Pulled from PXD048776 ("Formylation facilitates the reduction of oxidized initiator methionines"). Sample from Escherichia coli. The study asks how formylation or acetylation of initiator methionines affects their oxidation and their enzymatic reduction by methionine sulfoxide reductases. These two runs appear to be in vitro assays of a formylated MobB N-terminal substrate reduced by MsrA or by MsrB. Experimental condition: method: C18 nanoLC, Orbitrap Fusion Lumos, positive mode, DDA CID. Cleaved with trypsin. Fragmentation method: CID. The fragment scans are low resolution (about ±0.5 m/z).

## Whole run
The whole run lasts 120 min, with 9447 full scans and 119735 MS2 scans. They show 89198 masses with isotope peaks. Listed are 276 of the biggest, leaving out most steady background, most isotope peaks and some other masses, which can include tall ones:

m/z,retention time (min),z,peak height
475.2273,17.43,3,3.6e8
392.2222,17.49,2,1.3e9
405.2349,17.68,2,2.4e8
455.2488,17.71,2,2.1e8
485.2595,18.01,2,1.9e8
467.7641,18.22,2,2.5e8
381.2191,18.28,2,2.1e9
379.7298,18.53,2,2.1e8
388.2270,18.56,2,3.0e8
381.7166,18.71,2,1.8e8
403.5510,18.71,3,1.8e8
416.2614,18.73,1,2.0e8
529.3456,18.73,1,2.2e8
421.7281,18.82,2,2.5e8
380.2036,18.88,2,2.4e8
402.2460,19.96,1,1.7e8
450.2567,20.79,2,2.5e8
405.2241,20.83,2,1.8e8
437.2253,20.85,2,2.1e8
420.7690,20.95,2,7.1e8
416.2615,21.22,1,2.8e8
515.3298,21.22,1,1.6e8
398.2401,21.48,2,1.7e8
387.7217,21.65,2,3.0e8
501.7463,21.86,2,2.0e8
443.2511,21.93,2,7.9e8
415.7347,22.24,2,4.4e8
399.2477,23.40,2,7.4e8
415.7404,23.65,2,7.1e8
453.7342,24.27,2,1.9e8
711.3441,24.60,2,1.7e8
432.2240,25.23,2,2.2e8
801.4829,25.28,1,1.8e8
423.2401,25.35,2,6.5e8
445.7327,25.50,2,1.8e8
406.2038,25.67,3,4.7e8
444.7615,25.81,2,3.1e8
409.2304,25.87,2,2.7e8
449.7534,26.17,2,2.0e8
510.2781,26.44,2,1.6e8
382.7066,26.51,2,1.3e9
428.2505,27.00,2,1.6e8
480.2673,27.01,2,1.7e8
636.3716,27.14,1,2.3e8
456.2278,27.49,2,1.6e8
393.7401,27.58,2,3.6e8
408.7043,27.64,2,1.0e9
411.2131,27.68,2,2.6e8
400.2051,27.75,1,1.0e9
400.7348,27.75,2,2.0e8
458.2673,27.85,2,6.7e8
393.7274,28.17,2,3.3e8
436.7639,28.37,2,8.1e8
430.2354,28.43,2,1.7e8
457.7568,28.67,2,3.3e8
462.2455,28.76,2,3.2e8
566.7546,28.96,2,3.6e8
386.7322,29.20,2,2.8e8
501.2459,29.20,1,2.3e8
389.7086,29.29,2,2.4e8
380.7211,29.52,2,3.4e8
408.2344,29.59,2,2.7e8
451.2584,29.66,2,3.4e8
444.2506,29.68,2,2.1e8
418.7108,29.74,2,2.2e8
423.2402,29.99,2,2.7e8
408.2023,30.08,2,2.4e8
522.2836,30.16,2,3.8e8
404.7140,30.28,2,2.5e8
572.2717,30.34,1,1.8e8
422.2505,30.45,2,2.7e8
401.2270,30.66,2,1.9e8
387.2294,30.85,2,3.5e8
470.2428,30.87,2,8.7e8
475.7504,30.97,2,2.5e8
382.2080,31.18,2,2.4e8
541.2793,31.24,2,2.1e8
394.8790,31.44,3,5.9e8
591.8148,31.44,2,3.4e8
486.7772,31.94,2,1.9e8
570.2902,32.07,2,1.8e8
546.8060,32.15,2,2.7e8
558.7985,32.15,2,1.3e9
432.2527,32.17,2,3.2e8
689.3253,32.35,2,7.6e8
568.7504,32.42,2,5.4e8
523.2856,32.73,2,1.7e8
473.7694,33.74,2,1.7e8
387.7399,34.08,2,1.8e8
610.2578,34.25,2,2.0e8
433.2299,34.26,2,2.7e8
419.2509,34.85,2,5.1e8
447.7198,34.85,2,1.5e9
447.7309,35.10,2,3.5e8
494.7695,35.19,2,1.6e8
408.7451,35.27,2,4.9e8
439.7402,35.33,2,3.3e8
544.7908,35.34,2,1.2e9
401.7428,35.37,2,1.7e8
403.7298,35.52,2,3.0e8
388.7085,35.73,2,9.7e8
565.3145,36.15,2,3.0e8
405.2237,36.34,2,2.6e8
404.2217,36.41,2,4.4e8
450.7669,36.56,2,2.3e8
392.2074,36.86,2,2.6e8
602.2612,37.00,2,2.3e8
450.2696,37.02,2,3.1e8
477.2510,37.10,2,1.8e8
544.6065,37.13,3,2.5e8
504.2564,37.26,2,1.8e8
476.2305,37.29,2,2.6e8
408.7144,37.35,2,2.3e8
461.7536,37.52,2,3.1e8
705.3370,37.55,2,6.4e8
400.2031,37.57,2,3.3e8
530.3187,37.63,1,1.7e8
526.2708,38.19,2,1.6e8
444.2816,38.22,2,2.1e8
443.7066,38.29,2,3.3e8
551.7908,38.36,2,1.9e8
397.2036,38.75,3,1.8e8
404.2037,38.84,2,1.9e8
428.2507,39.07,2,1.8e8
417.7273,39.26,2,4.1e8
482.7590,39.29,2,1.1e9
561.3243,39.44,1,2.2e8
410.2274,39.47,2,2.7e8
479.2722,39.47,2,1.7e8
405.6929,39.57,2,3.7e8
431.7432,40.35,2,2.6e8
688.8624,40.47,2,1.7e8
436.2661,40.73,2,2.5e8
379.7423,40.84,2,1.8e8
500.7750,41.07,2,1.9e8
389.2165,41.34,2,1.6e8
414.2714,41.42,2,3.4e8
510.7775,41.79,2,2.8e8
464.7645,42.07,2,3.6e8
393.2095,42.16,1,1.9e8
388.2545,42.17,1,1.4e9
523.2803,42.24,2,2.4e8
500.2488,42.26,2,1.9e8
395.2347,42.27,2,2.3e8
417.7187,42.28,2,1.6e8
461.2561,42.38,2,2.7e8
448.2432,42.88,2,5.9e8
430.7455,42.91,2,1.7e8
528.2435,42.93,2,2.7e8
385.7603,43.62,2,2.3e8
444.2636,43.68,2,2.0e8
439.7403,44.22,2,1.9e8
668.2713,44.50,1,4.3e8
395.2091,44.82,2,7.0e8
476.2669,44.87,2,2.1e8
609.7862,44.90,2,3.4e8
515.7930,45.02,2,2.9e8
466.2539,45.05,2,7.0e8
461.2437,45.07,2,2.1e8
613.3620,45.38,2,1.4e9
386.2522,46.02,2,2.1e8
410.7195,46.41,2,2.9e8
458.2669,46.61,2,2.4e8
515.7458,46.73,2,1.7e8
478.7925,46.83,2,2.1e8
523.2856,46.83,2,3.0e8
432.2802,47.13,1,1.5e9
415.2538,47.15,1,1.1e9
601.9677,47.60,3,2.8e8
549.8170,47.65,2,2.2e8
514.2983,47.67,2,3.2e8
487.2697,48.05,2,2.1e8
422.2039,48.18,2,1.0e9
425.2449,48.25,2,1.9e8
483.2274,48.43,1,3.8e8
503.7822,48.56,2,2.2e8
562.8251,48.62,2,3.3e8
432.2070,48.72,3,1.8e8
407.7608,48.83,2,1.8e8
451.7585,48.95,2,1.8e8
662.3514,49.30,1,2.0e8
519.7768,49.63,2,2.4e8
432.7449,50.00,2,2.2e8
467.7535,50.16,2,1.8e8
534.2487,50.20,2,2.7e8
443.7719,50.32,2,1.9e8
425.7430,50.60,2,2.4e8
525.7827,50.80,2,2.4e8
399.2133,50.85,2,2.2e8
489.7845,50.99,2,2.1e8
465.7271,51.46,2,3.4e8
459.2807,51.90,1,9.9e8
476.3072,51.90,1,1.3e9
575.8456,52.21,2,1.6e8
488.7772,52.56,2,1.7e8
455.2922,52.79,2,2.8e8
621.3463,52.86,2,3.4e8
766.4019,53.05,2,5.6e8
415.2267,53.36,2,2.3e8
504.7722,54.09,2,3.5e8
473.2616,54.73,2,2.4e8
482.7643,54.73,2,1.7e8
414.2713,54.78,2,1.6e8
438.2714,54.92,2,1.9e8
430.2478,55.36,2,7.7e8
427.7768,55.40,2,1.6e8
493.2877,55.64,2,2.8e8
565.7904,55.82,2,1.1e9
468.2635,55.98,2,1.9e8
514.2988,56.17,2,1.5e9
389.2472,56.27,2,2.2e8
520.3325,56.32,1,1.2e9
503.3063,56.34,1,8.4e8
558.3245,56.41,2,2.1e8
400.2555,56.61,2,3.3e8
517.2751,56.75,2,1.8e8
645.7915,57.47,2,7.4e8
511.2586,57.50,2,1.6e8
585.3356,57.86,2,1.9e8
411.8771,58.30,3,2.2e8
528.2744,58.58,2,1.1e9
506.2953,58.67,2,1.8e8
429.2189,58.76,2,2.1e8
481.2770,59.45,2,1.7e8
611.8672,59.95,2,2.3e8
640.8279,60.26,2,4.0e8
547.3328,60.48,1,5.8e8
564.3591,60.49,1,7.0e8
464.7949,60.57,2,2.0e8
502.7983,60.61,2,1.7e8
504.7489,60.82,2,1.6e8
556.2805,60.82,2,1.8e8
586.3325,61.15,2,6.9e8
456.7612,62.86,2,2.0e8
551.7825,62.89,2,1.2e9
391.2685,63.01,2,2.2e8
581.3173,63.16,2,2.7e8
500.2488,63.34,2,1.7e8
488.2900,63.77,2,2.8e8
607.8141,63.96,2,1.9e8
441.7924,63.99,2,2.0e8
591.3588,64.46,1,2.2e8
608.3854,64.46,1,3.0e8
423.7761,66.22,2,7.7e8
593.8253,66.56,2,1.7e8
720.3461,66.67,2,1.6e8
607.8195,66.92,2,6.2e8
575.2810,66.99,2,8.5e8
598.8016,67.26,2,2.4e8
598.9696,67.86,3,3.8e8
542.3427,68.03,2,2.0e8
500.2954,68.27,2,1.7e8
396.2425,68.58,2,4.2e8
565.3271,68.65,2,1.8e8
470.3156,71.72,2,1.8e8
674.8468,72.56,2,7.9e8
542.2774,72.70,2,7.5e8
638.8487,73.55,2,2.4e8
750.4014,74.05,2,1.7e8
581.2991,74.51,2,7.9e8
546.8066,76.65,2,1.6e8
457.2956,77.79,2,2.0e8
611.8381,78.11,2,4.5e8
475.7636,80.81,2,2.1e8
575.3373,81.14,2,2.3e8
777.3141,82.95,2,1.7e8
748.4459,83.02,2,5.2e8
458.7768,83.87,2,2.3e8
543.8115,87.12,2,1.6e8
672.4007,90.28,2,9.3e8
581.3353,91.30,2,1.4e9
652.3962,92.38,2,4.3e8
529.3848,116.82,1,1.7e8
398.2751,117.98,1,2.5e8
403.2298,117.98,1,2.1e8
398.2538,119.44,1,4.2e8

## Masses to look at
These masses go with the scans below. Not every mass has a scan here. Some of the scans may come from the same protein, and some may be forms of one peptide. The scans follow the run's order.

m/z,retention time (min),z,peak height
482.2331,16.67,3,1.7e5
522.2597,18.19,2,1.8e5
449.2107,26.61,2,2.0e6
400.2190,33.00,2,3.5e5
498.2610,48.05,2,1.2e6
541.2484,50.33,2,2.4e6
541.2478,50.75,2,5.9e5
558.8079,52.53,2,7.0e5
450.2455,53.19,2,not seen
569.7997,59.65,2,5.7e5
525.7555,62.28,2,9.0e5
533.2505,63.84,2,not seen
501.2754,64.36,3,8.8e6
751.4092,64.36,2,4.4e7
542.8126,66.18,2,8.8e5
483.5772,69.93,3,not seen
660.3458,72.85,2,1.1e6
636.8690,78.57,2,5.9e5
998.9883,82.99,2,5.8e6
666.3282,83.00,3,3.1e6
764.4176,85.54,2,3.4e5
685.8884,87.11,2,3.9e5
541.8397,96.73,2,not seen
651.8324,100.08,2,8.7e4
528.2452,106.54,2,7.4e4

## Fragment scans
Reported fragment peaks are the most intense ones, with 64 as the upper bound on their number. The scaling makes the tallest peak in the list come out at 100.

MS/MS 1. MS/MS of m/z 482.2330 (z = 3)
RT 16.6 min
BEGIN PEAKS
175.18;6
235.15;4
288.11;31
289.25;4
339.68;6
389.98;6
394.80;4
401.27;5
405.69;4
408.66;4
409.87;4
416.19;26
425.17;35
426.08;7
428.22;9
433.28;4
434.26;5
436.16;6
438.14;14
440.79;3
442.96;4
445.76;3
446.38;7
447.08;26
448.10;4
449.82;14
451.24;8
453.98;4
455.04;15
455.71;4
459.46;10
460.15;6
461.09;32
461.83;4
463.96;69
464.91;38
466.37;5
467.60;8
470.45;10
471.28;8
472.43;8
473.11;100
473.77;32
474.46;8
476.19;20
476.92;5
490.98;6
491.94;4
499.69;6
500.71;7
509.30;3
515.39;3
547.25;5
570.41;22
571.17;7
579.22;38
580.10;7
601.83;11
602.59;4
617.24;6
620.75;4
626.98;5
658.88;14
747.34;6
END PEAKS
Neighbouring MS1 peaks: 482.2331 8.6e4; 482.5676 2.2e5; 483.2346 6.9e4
Matched peaks: 175.18: y1; 288.11: y2; 601.83: y9++; 658.88: y10++; 509.30: b4; 579.22: b9++; 570.41: b9-H2O++; 476.19: parent-H2O+++
Proposed peptide: KNHEEEM(ox)KDLR
P(correct): 0.60
Alternative assignments: none of these (prob. 0.40)

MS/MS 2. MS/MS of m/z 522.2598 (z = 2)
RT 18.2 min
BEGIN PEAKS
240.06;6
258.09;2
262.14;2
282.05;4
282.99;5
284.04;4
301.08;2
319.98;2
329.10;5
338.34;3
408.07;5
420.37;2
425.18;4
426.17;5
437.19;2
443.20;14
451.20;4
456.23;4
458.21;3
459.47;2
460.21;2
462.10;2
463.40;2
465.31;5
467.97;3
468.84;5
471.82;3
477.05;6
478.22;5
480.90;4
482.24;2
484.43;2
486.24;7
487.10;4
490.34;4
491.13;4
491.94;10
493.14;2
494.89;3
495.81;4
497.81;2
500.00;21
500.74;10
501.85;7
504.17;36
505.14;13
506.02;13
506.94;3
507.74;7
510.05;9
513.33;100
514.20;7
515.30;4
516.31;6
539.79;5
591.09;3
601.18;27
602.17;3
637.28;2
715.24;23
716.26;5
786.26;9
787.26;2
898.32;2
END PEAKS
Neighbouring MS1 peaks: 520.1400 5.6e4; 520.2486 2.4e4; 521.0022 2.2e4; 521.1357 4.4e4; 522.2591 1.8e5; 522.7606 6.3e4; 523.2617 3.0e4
Matched peaks: 262.14: y2; 504.17: y4; 601.18: y5; 715.24: y6; 786.26: y7; 258.09: b3; 329.10: b4; 486.24: y4-H2O; 240.06: b3-H2O; 425.18: b5-H2O; 426.17: b5-NH3; 637.28: b7-NH3; 443.20: b5 or y8++; 513.33: parent-H2O++; 505.14: y4 M+1; 602.17: y5 M+1; 716.26: y6 M+1; 787.26: y7 M+1
Proposed peptide: GTVANPNQDK
P(correct): 0.98

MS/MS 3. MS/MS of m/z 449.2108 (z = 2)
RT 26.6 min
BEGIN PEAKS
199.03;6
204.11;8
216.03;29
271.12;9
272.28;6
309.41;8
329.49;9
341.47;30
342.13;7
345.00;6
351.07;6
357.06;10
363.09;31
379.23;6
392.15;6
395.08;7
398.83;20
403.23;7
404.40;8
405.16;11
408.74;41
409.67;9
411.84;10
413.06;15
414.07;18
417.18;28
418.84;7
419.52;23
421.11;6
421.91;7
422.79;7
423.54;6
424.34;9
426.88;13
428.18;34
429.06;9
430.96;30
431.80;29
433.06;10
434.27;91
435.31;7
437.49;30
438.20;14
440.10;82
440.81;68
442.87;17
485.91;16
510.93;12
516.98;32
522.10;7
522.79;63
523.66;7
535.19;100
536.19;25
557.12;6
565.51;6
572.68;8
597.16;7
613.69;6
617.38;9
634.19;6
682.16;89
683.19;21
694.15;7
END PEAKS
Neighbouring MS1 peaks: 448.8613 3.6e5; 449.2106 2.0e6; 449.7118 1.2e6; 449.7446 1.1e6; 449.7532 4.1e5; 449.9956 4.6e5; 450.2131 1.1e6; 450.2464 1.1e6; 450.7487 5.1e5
Matched peaks: 204.11: y2; 351.07: y3; 438.20: y4; 535.19: y5; 682.16: y6; 398.83: y7++; 216.03: b2; 363.09: b3; 694.15: b6; 421.11: y4-NH3; 199.03: b2-NH3; 345.00: b3-H2O; 440.10: parent-H2O++; 536.19: y5 M+1; 683.19: y6 M+1
Proposed peptide: TNM(ox)PSFGK
P(correct): 0.99

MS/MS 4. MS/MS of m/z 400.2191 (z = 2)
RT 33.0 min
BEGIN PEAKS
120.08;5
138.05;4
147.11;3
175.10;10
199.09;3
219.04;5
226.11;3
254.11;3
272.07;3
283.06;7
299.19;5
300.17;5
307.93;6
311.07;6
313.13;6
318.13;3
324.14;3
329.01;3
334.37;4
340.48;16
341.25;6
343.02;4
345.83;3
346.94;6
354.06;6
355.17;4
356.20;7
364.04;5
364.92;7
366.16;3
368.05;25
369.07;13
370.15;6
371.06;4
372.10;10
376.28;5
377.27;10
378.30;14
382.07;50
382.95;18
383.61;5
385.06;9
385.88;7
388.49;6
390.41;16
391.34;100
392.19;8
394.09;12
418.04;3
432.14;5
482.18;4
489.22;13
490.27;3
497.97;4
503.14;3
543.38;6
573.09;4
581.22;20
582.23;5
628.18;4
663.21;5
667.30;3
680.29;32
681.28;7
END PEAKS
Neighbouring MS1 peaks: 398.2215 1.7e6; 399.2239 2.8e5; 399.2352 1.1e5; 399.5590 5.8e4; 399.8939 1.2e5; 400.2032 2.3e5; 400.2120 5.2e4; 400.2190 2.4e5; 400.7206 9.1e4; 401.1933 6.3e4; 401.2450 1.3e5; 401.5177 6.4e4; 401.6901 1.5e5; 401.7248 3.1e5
Matched peaks: 120.08: y1; 219.04: y2; 318.13: y3; 432.14: y4; 503.14: y5; 226.11: b3; 368.05: b5; 482.18: b6; 581.22: b7; 680.29: b8; 391.34: parent-H2O++; 582.23: b7 M+1; 681.28: b8 M+1
Proposed peptide: GPAAANVVT
P(correct): 0.99

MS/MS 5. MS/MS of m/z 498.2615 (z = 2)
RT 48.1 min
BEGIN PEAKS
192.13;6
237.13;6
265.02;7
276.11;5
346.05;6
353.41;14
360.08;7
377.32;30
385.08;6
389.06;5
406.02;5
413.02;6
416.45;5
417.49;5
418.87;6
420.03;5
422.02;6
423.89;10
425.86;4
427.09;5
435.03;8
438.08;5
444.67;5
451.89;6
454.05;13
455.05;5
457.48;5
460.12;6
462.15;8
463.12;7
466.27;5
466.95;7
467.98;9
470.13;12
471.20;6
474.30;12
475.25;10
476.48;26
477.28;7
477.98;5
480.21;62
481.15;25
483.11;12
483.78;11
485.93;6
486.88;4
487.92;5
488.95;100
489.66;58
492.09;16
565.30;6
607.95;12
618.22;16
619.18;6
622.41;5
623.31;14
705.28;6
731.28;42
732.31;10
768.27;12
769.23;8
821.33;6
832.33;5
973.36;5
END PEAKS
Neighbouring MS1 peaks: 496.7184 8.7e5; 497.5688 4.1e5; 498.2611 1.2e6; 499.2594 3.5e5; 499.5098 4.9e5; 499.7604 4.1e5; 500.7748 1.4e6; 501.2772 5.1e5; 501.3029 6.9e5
Matched peaks: 276.11: y2; 389.06: y3; 618.22: y5; 731.28: y6; 832.33: y7; 265.02: b2; 492.09: b4; 821.33: b7; 360.08: b3-H2O; 237.13: a2; 488.95: parent-H2O++; 619.18: y5 M+1; 732.31: y6 M+1
Proposed peptide: YTINDITR
P(correct): 0.99

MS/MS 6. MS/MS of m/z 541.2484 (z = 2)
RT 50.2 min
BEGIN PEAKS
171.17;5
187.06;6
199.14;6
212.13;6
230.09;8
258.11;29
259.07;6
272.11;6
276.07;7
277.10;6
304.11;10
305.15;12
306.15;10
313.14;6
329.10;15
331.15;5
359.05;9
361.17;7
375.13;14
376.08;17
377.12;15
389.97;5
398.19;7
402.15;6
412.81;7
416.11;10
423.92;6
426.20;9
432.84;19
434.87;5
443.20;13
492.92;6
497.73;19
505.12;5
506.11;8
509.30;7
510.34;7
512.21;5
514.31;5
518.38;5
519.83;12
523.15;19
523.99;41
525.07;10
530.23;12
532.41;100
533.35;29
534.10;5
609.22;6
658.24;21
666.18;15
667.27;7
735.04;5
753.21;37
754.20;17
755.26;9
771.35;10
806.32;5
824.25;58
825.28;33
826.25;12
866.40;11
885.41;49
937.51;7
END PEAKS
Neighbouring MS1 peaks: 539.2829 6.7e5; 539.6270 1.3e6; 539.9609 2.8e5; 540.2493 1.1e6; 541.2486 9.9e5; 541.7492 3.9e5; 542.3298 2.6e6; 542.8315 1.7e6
Matched peaks: 361.17: y2; 609.22: y4; 305.15: y4++; 666.18: y5; 753.21: y6; 824.25: y7; 258.11: b2; 329.10: b3; 416.11: b4; 806.32: y7-H2O; 398.19: b4-H2O; 230.09: a2; 532.41: parent-H2O++; 667.27: y5 M+1; 754.20: y6 M+1; 825.28: y7 M+1
Proposed peptide: AWASGTM(ox)WR
P(correct): 0.99

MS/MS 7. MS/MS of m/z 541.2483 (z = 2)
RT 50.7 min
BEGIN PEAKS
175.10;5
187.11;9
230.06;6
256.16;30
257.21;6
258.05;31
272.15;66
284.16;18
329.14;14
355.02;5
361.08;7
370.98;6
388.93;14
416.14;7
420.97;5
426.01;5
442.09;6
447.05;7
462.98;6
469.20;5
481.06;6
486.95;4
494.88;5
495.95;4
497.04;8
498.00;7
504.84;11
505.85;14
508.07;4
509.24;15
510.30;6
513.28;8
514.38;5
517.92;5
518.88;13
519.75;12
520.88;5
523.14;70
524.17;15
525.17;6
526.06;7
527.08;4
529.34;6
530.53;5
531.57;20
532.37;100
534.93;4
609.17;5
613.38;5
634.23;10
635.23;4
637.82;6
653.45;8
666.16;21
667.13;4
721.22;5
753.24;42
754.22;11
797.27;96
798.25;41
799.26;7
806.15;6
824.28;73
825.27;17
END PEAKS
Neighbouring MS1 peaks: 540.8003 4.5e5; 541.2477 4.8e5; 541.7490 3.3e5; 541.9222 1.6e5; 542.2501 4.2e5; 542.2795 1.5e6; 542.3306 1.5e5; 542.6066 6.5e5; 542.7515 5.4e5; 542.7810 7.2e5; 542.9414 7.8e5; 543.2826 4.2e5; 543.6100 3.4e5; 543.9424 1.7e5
Same precursor as scan 6 and at about the same time. The peaks in common include that scan's b2, b3, b4, y2, y4, y5, y6 and y7.
Matched peaks: 175.10: y1; 361.08: y2; 508.07: y3; 609.17: y4; 666.16: y5; 753.24: y6; 824.28: y7; 505.85: y8++; 258.05: b2; 329.14: b3; 416.14: b4; 721.22: b7; 230.06: a2; 532.37: parent-H2O++; 667.13: y5 M+1; 754.22: y6 M+1; 825.27: y7 M+1
Proposed peptide: AWASGTM(ox)WR
P(correct): 0.99

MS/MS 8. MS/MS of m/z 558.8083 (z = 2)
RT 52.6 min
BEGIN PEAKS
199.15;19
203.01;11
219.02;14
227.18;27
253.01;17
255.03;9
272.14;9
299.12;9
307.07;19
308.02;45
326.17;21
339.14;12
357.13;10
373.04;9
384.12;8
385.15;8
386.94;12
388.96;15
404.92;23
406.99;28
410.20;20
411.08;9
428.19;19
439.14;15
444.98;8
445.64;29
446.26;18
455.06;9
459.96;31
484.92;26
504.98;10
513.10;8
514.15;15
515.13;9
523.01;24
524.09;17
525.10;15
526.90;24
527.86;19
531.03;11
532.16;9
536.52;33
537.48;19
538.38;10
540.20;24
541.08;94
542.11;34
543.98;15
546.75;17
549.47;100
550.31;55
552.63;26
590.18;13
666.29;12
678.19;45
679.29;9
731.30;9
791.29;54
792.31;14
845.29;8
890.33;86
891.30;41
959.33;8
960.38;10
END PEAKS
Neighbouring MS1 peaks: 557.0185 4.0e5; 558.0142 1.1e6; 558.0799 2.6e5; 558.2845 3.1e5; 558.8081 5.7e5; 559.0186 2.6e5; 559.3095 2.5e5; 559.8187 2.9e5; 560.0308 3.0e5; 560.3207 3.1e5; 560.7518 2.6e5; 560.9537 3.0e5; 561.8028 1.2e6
Matched peaks: 272.14: y2; 678.19: y5; 791.29: y6; 890.33: y7; 445.64: y7++; 227.18: b2; 326.17: b3; 731.30: b6; 845.29: b7; 255.03: y2-NH3; 199.15: a2; 549.47: parent-H2O++; 679.29: y5 M+1; 792.31: y6 M+1; 891.30: y7 M+1
Proposed peptide: LIVIEM(diox)NPR
P(correct): 0.90

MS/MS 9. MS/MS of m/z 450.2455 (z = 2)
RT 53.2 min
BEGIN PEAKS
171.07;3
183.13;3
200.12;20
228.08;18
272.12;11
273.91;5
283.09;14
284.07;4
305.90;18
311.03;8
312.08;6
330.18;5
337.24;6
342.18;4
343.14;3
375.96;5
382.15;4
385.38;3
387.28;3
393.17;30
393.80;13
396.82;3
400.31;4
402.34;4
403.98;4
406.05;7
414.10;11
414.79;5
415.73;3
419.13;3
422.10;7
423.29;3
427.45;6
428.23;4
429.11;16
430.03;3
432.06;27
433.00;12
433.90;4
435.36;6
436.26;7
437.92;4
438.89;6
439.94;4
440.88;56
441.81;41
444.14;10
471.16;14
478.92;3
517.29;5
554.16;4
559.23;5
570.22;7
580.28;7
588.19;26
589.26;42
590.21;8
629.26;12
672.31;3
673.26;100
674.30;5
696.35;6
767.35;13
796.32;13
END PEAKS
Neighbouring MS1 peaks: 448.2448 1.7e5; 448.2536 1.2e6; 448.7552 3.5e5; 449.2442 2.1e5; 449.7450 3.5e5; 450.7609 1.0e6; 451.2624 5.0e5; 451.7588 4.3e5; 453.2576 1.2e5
Matched peaks: 414.10: y4; 471.16: y5; 570.22: y6; 330.18: b3; 429.11: b4; 696.35: b7; 767.35: b8; 183.13: b2-H2O; 440.88: parent-H2O++; 430.03: b4 M+1
Proposed peptide: TVEVGPLAN
P(correct): 0.60
Alternative assignments: none of these (prob. 0.40)

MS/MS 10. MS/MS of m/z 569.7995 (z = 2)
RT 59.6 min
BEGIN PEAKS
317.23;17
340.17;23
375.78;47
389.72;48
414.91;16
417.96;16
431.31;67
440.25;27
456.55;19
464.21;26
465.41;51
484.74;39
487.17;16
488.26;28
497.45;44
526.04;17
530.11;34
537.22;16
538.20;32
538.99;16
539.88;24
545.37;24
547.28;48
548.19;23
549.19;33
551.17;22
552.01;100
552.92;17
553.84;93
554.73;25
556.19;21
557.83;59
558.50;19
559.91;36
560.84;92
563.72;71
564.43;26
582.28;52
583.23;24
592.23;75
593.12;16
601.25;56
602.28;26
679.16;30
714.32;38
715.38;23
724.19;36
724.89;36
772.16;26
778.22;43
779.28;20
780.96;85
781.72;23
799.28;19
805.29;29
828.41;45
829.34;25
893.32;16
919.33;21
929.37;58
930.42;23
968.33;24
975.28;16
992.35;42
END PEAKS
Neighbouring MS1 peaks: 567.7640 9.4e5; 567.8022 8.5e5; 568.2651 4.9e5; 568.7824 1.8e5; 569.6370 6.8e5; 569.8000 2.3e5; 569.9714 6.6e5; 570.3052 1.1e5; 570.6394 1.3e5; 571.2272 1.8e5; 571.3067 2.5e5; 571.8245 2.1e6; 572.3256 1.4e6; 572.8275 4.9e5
Matched peaks: 317.23: y3; 464.21: y4; 592.23: y5; 968.33: y8; 484.74: y8++; 547.28: b5; 893.32: b8; 992.35: b9; 975.28: b9-NH3; 805.29: y7 or b7-NH3; 560.84: parent-H2O++; 548.19: b5 M+1; 593.12: y5 M+1
Proposed peptide: GLM(diox)NVQFAVK
P(correct): 0.90

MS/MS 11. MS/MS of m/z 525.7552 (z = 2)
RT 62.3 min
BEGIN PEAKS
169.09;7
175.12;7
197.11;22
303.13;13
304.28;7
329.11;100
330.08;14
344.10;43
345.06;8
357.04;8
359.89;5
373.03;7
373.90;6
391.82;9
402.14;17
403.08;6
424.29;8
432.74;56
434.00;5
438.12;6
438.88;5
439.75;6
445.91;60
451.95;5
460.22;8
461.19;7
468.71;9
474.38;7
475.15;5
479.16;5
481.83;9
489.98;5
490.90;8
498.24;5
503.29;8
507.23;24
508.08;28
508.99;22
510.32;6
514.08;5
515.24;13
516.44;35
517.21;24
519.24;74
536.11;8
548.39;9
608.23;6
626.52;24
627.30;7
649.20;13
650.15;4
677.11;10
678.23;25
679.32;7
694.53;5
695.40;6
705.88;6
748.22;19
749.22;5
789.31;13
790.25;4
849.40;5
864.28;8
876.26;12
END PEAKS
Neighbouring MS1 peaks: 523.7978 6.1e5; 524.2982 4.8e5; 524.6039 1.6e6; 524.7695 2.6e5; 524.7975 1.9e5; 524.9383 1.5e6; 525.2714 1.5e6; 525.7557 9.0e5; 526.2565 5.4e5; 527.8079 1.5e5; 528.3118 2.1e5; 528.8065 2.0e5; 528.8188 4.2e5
Matched peaks: 175.12: y1; 303.13: y2; 402.14: y3; 515.24: y4; 678.23: y5; 864.28: y6; 432.74: y6++; 373.03: b3; 536.11: b4; 649.20: b5; 748.22: b6; 876.26: b7; 498.24: y4-NH3; 169.09: b2-H2O; 508.08: a4; 516.44: parent-H2O++; 403.08: y3 M+1; 650.15: b5 M+1; 679.32: y5 M+1; 749.22: b6 M+1
Proposed peptide: DAWM(diox)IVQR
P(correct): 0.90

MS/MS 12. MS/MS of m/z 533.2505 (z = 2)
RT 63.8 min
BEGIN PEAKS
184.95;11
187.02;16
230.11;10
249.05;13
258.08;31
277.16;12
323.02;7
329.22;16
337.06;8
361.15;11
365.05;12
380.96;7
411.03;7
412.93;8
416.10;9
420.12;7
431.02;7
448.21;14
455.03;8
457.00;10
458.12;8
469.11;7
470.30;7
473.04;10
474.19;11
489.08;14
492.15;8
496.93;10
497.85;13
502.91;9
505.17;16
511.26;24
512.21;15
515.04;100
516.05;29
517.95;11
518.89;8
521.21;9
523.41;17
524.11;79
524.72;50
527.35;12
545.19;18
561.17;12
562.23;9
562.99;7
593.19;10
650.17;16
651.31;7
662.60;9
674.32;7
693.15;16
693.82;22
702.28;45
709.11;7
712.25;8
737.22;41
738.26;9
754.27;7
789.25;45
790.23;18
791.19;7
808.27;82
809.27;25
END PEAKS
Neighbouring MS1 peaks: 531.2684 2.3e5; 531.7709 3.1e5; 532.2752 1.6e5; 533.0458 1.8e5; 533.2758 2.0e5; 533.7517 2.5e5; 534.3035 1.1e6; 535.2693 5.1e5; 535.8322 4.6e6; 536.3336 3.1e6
Relative to scan 7, the neutral mass is about 16.00 Da lighter. Recurring here: scan 7's b2, b4 and y2. Moved by the same mass: that scan's y3 to 492.15, y4 to 593.19, y5 to 650.17, y6 to 737.22, y7 to 808.27.
Matched peaks: 361.15: y2; 492.15: y3; 593.19: y4; 650.17: y5; 737.22: y6; 808.27: y7; 497.85: y8++; 258.08: b2; 416.10: b4; 473.04: b5; 474.19: y3-H2O; 455.03: b5-H2O; 230.11: a2; 524.11: parent-H2O++; 651.31: y5 M+1; 738.26: y6 M+1; 809.27: y7 M+1
Proposed peptide: AWASGTMWR
P(correct): 0.99

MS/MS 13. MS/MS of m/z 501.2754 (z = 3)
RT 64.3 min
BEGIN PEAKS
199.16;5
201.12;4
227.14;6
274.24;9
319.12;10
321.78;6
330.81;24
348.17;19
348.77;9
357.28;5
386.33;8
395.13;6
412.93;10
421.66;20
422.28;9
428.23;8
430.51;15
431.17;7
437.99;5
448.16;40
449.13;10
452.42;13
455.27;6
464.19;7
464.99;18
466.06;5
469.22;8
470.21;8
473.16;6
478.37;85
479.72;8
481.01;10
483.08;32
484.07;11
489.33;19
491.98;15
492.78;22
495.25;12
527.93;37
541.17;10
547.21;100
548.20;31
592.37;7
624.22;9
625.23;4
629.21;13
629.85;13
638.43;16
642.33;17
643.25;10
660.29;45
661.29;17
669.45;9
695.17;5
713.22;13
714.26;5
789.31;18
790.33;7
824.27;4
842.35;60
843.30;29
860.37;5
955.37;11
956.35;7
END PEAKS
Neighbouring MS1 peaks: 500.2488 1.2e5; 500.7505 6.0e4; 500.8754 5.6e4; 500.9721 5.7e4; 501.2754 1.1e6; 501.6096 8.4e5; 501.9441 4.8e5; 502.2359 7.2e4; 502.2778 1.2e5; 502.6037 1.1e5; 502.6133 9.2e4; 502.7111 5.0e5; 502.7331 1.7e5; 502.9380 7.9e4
Matched peaks: 319.12: y3; 448.16: y4; 547.21: y5; 274.24: y5++; 660.29: y6; 330.81: y6++; 789.31: y7; 395.13: y7++; 860.37: y8; 638.43: y12++; 227.14: b2; 470.21: b4; 541.17: b5; 713.22: b7; 357.28: b7++; 842.35: b8; 955.37: b9; 478.37: b9++; 527.93: b10++; 592.37: b11++; 201.12: y2-NH3; 386.33: y7-H2O++; 624.22: b6-H2O; 348.17: b7-H2O++; 824.27: b8-H2O; 469.22: b9-H2O++; 669.45: b13-H2O++; 199.16: a2; 421.66: b8++ or y8-H2O++; 642.33: b6 or y6-H2O; 495.25: parent-H2O+++; 449.13: y4 M+1; 548.20: y5 M+1; 661.29: y6 M+1; 714.26: b7 M+1; 790.33: y7 M+1; 843.30: b8 M+1; 956.35: b9 M+1
Proposed peptide: LIDQATAEIVETAK
P(correct): 0.99

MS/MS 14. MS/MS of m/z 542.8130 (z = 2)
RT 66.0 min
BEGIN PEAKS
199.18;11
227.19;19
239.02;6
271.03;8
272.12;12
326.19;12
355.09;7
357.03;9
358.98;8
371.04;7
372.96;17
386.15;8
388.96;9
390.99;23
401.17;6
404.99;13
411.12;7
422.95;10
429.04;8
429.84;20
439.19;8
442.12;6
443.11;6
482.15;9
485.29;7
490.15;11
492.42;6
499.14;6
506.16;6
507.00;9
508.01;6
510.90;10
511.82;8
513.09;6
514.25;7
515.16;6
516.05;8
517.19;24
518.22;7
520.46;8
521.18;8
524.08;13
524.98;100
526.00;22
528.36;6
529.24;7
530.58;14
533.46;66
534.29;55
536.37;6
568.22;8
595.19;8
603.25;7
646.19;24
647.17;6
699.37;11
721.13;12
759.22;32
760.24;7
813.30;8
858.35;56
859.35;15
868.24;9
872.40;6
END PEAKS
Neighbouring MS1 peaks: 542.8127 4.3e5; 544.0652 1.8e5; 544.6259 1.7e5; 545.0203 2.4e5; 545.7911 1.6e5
Against scan 8, the neutral mass is about 31.99 Da lighter. Shared peaks include scan 8's b2, b3 and y2. Shifted by that mass: that scan's b6 to 699.37, b7 to 813.30, y5 to 646.19, y6 to 759.22, y7 to 858.35.
Matched peaks: 272.12: y2; 386.15: y3; 517.19: y4; 646.19: y5; 759.22: y6; 858.35: y7; 429.84: y7++; 227.19: b2; 326.19: b3; 439.19: b4; 568.22: b5; 699.37: b6; 813.30: b7; 199.18: a2; 533.46: parent-H2O++; 518.22: y4 M+1; 647.17: y5 M+1; 760.24: y6 M+1; 859.35: y7 M+1
Proposed peptide: LIVIEMNPR
P(correct): 0.99

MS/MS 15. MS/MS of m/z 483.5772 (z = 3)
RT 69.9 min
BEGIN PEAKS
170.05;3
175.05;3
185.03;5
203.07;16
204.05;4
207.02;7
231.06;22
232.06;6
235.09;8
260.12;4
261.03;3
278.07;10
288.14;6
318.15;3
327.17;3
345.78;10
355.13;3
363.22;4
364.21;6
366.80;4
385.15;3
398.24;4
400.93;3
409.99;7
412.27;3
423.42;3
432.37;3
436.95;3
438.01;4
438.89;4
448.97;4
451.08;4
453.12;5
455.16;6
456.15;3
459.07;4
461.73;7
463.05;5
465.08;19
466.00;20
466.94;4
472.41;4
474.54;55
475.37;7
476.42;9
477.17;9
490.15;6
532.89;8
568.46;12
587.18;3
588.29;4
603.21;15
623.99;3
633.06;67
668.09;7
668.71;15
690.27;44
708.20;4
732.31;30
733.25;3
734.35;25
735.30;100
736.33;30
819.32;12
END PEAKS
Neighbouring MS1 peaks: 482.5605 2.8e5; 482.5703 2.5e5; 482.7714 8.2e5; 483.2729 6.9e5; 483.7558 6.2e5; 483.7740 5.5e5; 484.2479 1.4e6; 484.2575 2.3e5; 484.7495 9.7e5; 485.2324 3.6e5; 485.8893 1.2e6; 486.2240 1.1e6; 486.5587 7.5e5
Matched peaks: 175.05: y1; 532.89: y8++; 568.46: y9++; 633.06: y10++; 668.71: y11++; 185.03: b2; 385.15: b4; 603.21: b6; 732.31: b7; 733.25: b7 M+1
Proposed peptide: LAEAFAEYLHER
P(correct): 0.90

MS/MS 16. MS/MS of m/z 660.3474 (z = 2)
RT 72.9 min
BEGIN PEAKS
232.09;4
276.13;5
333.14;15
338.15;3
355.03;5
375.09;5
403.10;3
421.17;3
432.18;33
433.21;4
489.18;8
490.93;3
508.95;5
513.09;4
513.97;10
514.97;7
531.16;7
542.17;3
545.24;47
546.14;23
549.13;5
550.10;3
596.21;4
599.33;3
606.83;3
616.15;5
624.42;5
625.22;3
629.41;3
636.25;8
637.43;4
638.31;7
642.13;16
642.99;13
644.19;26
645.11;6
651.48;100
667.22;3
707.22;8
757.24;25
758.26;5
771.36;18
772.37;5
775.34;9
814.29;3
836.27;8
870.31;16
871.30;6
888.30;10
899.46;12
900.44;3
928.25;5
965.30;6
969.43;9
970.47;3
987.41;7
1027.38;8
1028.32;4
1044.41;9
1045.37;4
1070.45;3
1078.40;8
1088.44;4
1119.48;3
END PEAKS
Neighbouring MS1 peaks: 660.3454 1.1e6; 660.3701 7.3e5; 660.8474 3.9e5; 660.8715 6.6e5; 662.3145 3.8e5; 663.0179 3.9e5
Matched peaks: 276.13: y2; 375.09: y3; 432.18: y4; 489.18: y5; 636.25: y6; 707.22: y7; 836.27: y8; 965.30: y9; 1078.40: y10; 355.03: b3; 888.30: b8; 1044.41: b10; 338.15: b3-NH3; 667.22: b6-NH3; 814.29: b7-NH3; 870.31: b8-H2O; 928.25: b9-NH3; 1027.38: b10-NH3; 651.48: parent-H2O++; 433.21: y4 M+1; 637.43: y6 M+1; 1028.32: b10-NH3 M+1; 1045.37: b10 M+1
Proposed peptide: QLLEEAFGGVKE
P(correct): 0.95

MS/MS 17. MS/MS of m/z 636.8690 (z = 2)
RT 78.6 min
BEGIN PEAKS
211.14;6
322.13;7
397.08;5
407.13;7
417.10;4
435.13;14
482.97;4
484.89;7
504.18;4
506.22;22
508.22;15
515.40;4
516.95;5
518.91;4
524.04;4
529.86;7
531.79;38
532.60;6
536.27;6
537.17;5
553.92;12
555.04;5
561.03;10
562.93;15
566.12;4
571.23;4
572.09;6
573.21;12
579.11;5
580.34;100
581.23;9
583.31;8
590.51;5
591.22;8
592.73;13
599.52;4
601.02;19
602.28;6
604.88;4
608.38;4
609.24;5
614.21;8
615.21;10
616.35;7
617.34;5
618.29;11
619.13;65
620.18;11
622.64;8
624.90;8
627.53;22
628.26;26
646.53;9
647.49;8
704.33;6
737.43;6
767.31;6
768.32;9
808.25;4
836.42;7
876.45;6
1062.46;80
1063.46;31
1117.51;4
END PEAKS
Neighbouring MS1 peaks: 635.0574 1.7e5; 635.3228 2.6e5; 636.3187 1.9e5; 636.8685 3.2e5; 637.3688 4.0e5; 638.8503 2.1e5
Matched peaks: 397.08: y4; 737.43: y7; 836.42: y8; 1062.46: y10; 531.79: y10++; 580.34: y11++; 211.14: b2; 536.27: b5; 876.45: b8; 508.22: a5; 1063.46: y10 M+1
Proposed peptide: LPPEVNLIAVAH
P(correct): 0.99

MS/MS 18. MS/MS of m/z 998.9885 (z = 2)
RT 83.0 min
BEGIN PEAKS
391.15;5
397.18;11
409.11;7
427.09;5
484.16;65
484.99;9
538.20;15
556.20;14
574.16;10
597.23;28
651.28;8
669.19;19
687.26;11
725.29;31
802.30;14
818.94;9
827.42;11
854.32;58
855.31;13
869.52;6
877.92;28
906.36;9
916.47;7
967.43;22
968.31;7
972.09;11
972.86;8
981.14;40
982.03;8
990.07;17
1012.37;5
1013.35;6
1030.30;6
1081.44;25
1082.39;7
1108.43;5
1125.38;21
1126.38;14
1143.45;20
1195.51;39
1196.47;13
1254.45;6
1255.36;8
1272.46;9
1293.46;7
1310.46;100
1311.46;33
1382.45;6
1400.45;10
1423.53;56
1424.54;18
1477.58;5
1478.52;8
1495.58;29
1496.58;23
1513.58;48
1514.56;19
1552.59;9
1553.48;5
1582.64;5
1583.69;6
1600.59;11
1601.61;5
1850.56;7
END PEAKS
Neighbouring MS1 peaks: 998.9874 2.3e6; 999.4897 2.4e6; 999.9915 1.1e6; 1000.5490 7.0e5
Matched peaks: 397.18: y3; 484.16: y4; 597.23: y5; 725.29: y6; 854.32: y7; 967.43: y8; 1081.44: y9; 1195.51: y10; 1310.46: y11; 1423.53: y12; 1552.59: y13; 827.42: y14++; 877.92: y15++; 574.16: b5; 687.26: b6; 802.30: b7; 916.47: b8; 1030.30: b9; 1143.45: b10; 1272.46: b11; 1400.45: b12; 1513.58: b13; 1600.59: b14; 1293.46: y11-NH3; 427.09: b4-H2O; 556.20: b5-H2O; 669.19: b6-H2O; 1012.37: b9-H2O; 1013.35: b9-NH3; 1125.38: b10-H2O; 1254.45: b11-H2O; 1255.36: b11-NH3; 1382.45: b12-H2O; 1495.58: b13-H2O; 1582.64: b14-H2O; 1583.69: b14-NH3; 990.07: parent-H2O++; 484.99: y4 M+1; 855.31: y7 M+1; 968.31: y8 M+1; 1082.39: y9 M+1; 1126.38: b10-H2O M+1; 1196.47: y10 M+1; 1311.46: y11 M+1; 1424.54: y12 M+1; 1514.56: b13 M+1; 1553.48: y13 M+1; 1601.61: b14 M+1
Proposed peptide: ELTTEIDNNIEQISSYK
P(correct): 0.99

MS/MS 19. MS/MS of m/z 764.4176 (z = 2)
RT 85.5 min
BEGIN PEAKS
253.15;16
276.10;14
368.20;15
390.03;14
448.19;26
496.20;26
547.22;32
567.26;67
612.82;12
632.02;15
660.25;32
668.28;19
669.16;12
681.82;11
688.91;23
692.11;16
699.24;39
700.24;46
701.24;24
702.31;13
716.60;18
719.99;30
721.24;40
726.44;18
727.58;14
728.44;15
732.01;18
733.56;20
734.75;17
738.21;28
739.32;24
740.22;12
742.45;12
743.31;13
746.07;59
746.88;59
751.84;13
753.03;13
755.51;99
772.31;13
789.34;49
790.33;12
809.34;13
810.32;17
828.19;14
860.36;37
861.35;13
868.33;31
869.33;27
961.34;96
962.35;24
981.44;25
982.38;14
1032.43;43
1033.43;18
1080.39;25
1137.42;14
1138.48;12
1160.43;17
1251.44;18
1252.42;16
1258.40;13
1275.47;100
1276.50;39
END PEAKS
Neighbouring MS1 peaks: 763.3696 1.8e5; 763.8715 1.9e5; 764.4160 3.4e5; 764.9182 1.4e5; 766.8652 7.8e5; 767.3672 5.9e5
Relative to scan 13, the neutral mass is about 26.02 Da heavier. Shared peaks include that scan's y4, y5, y6, y7 and y8. Moved by the same mass: scan 13's b2 to 253.15, b4 to 496.20, b5 to 567.26, b8 to 868.33, b9 to 981.44.
Matched peaks: 448.19: y4; 547.22: y5; 660.25: y6; 789.34: y7; 860.36: y8; 961.34: y9; 1032.43: y10; 1160.43: y11; 1275.47: y12; 253.15: b2; 368.20: b3; 496.20: b4; 567.26: b5; 668.28: b6; 868.33: b8; 981.44: b9; 1080.39: b10; 772.31: y7-NH3; 755.51: parent-H2O++; 790.33: y7 M+1; 861.35: y8 M+1; 962.35: y9 M+1; 982.38: b9 M+1; 1033.43: y10 M+1; 1276.50: y12 M+1
Proposed peptide: (+26)-LIDQATAEIVETAK
P(correct): 0.80
Alternative assignments: none of these (prob. 0.20)

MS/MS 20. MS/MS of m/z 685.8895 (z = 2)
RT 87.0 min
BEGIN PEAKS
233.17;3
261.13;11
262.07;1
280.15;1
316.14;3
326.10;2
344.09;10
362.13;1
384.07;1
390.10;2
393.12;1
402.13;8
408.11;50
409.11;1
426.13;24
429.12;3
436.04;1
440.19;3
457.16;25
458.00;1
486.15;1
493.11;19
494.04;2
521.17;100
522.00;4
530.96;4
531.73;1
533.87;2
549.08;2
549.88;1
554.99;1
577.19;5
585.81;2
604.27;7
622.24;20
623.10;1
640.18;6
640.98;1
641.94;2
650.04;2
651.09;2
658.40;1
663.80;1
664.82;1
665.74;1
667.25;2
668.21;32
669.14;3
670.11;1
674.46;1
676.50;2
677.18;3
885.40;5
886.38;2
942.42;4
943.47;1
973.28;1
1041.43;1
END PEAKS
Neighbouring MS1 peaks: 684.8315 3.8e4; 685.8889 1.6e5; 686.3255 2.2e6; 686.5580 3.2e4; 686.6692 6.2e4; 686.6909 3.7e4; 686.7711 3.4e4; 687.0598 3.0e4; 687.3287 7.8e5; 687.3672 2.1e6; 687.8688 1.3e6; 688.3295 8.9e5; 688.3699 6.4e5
Matched peaks: 604.27: y5; 885.40: y8; 942.42: y9; 521.17: y10++; 585.81: y11++; 429.12: b4; 668.21: a7; 886.38: y8 M+1; 943.47: y9 M+1
Proposed peptide: TVEVGPLANMLVK
P(correct): 0.85
Alternative assignments: none of these (prob. 0.15)

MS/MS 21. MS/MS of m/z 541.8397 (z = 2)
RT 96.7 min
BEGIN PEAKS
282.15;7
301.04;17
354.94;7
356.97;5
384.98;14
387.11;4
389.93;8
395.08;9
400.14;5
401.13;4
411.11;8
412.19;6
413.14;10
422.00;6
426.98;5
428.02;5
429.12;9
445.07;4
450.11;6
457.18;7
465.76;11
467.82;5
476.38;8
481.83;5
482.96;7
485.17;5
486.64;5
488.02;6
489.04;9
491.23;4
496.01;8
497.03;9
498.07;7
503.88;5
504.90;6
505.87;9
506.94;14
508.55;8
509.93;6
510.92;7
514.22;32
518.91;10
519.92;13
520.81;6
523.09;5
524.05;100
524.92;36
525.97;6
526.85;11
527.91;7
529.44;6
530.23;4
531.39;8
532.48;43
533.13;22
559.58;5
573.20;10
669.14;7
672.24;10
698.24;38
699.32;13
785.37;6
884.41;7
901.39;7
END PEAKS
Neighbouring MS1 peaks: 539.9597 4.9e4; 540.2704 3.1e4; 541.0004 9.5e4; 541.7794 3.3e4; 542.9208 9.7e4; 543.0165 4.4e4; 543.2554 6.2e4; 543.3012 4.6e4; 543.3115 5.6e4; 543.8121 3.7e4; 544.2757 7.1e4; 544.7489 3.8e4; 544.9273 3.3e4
Matched peaks: 573.20: y4; 672.24: y5; 785.37: y6; 532.48: parent-H2O++
Proposed peptide: TPVLVWLVR
P(correct): 0.90

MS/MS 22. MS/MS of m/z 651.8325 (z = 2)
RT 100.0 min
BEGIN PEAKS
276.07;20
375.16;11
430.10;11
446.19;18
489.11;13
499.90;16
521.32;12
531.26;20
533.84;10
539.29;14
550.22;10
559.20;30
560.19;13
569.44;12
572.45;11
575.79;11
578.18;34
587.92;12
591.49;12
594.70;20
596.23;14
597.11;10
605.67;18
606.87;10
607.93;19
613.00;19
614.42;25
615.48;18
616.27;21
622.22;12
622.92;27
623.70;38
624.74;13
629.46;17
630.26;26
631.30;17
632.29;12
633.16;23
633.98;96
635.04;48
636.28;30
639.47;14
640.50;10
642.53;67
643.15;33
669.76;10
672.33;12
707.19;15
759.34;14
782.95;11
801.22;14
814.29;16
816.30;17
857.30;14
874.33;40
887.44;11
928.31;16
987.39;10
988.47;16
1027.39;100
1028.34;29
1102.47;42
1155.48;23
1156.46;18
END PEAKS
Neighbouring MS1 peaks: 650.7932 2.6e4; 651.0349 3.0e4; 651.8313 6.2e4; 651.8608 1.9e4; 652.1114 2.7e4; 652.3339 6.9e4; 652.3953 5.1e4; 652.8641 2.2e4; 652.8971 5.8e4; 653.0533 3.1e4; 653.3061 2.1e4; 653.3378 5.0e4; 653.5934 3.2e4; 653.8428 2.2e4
Against scan 16, the neutral mass is about 17.03 Da lighter. The peaks in common include scan 16's y2, y3, y5, y6 and y7. Moved by the same mass: that scan's b10 to 1027.39.
Matched peaks: 276.07: y2; 375.16: y3; 489.11: y5; 636.28: y6; 707.19: y7; 596.23: b5; 814.29: b7; 928.31: b9; 1027.39: b10; 1155.48: b11; 578.18: b5-H2O or b11++; 642.53: parent-H2O++; 1028.34: b10 M+1; 1156.46: b11 M+1
Proposed peptide: (pyro)-QLLEEAFGGVKE
P(correct): 0.95

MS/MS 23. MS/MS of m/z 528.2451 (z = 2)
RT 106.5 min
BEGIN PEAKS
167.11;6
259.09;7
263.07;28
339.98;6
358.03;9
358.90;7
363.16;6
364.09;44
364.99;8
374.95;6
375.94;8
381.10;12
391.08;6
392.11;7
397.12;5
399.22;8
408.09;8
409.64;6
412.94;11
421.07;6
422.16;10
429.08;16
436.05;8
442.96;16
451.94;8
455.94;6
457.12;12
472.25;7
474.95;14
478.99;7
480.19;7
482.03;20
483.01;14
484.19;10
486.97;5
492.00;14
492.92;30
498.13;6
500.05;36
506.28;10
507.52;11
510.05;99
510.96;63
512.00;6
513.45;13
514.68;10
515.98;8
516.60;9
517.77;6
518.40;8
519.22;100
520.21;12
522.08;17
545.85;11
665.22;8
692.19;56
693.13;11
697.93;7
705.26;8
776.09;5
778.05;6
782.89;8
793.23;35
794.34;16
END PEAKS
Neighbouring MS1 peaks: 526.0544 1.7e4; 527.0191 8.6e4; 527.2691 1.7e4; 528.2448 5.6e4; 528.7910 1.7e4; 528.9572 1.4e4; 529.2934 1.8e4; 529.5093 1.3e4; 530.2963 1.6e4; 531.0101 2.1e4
Matched peaks: 263.07: y2; 364.09: y3; 665.22: y5; 391.08: b3; 506.28: b4; 692.19: b5; 793.23: b6; 776.09: b6-NH3; 363.16: a3; 519.22: parent-H2O++; 364.99: y3 M+1; 693.13: b5 M+1; 794.34: b6 M+1
Proposed peptide: NYIDWTPF
P(correct): 0.95

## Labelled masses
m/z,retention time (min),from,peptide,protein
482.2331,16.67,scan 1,KNHEEEM(ox)KDLR (uncertain),"KRT10 of Homo sapiens (or a close relative), a contaminant, if the peptide is right"
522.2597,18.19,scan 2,GTVANPNQDK,hsdM
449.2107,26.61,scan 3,TNM(ox)PSFGK,hsdM
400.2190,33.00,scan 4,GPAAANVVT,cspG
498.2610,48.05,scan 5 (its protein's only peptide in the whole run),YTINDITR,yihT (rests on one peptide)
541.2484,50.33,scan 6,AWASGTM(ox)WR,hybC
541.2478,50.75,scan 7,AWASGTM(ox)WR,hybC
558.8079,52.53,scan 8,LIVIEM(diox)NPR,carB
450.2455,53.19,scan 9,TVEVGPLAN (uncertain),"hybC, if the peptide is right"
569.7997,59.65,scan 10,GLM(diox)NVQFAVK,carB
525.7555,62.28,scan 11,DAWM(diox)IVQR,hybC
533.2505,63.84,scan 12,AWASGTMWR,hybC
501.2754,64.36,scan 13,LIDQATAEIVETAK,rpsJ
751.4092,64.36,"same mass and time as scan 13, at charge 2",LIDQATAEIVETAK,rpsJ
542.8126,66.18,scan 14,LIVIEMNPR,carB
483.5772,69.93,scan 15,LAEAFAEYLHER,metH
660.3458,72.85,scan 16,QLLEEAFGGVKE,hsdM
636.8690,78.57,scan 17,LPPEVNLIAVAH,hybC
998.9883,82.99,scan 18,ELTTEIDNNIEQISSYK,"KRT10 of Homo sapiens (or a close relative), a contaminant"
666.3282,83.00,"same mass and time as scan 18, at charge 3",ELTTEIDNNIEQISSYK,"KRT10 of Homo sapiens (or a close relative), a contaminant"
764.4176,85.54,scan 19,(+26)-LIDQATAEIVETAK (uncertain),"rpsJ, if the peptide is right"
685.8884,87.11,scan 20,TVEVGPLANMLVK,hybC
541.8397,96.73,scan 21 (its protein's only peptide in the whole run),TPVLVWLVR,artM (rests on one peptide)
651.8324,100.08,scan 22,(pyro)-QLLEEAFGGVKE,hsdM
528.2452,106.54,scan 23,NYIDWTPF,metH

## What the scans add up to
- Scans 2, 3, 16 and 22: 3 peptides of Type I restriction enzyme EcoKI methylase subunit (hsdM, P08957). These scans cover residues 360-369, 382-389 and 518-529 of its 529 residues.
- Scans 6, 7, 11, 12, 17 and 20: 4 peptides of Hydrogenase-2 large chain (hybC, P0ACE1). These scans cover residues 31-39, 52-59, 179-190 and 374-386 of its 567 residues. Scan 9 may belong here too.
- Scans 8, 10 and 14: 2 peptides of Carbamoyl phosphate synthase large chain (carB, P00968). These scans cover residues 295-303 and 824-833 of its 1073 residues.
- Scans 15 and 23: 2 peptides of Methionine synthase (metH, P13009). These scans cover residues 943-950 and 1095-1106 of its 1227 residues.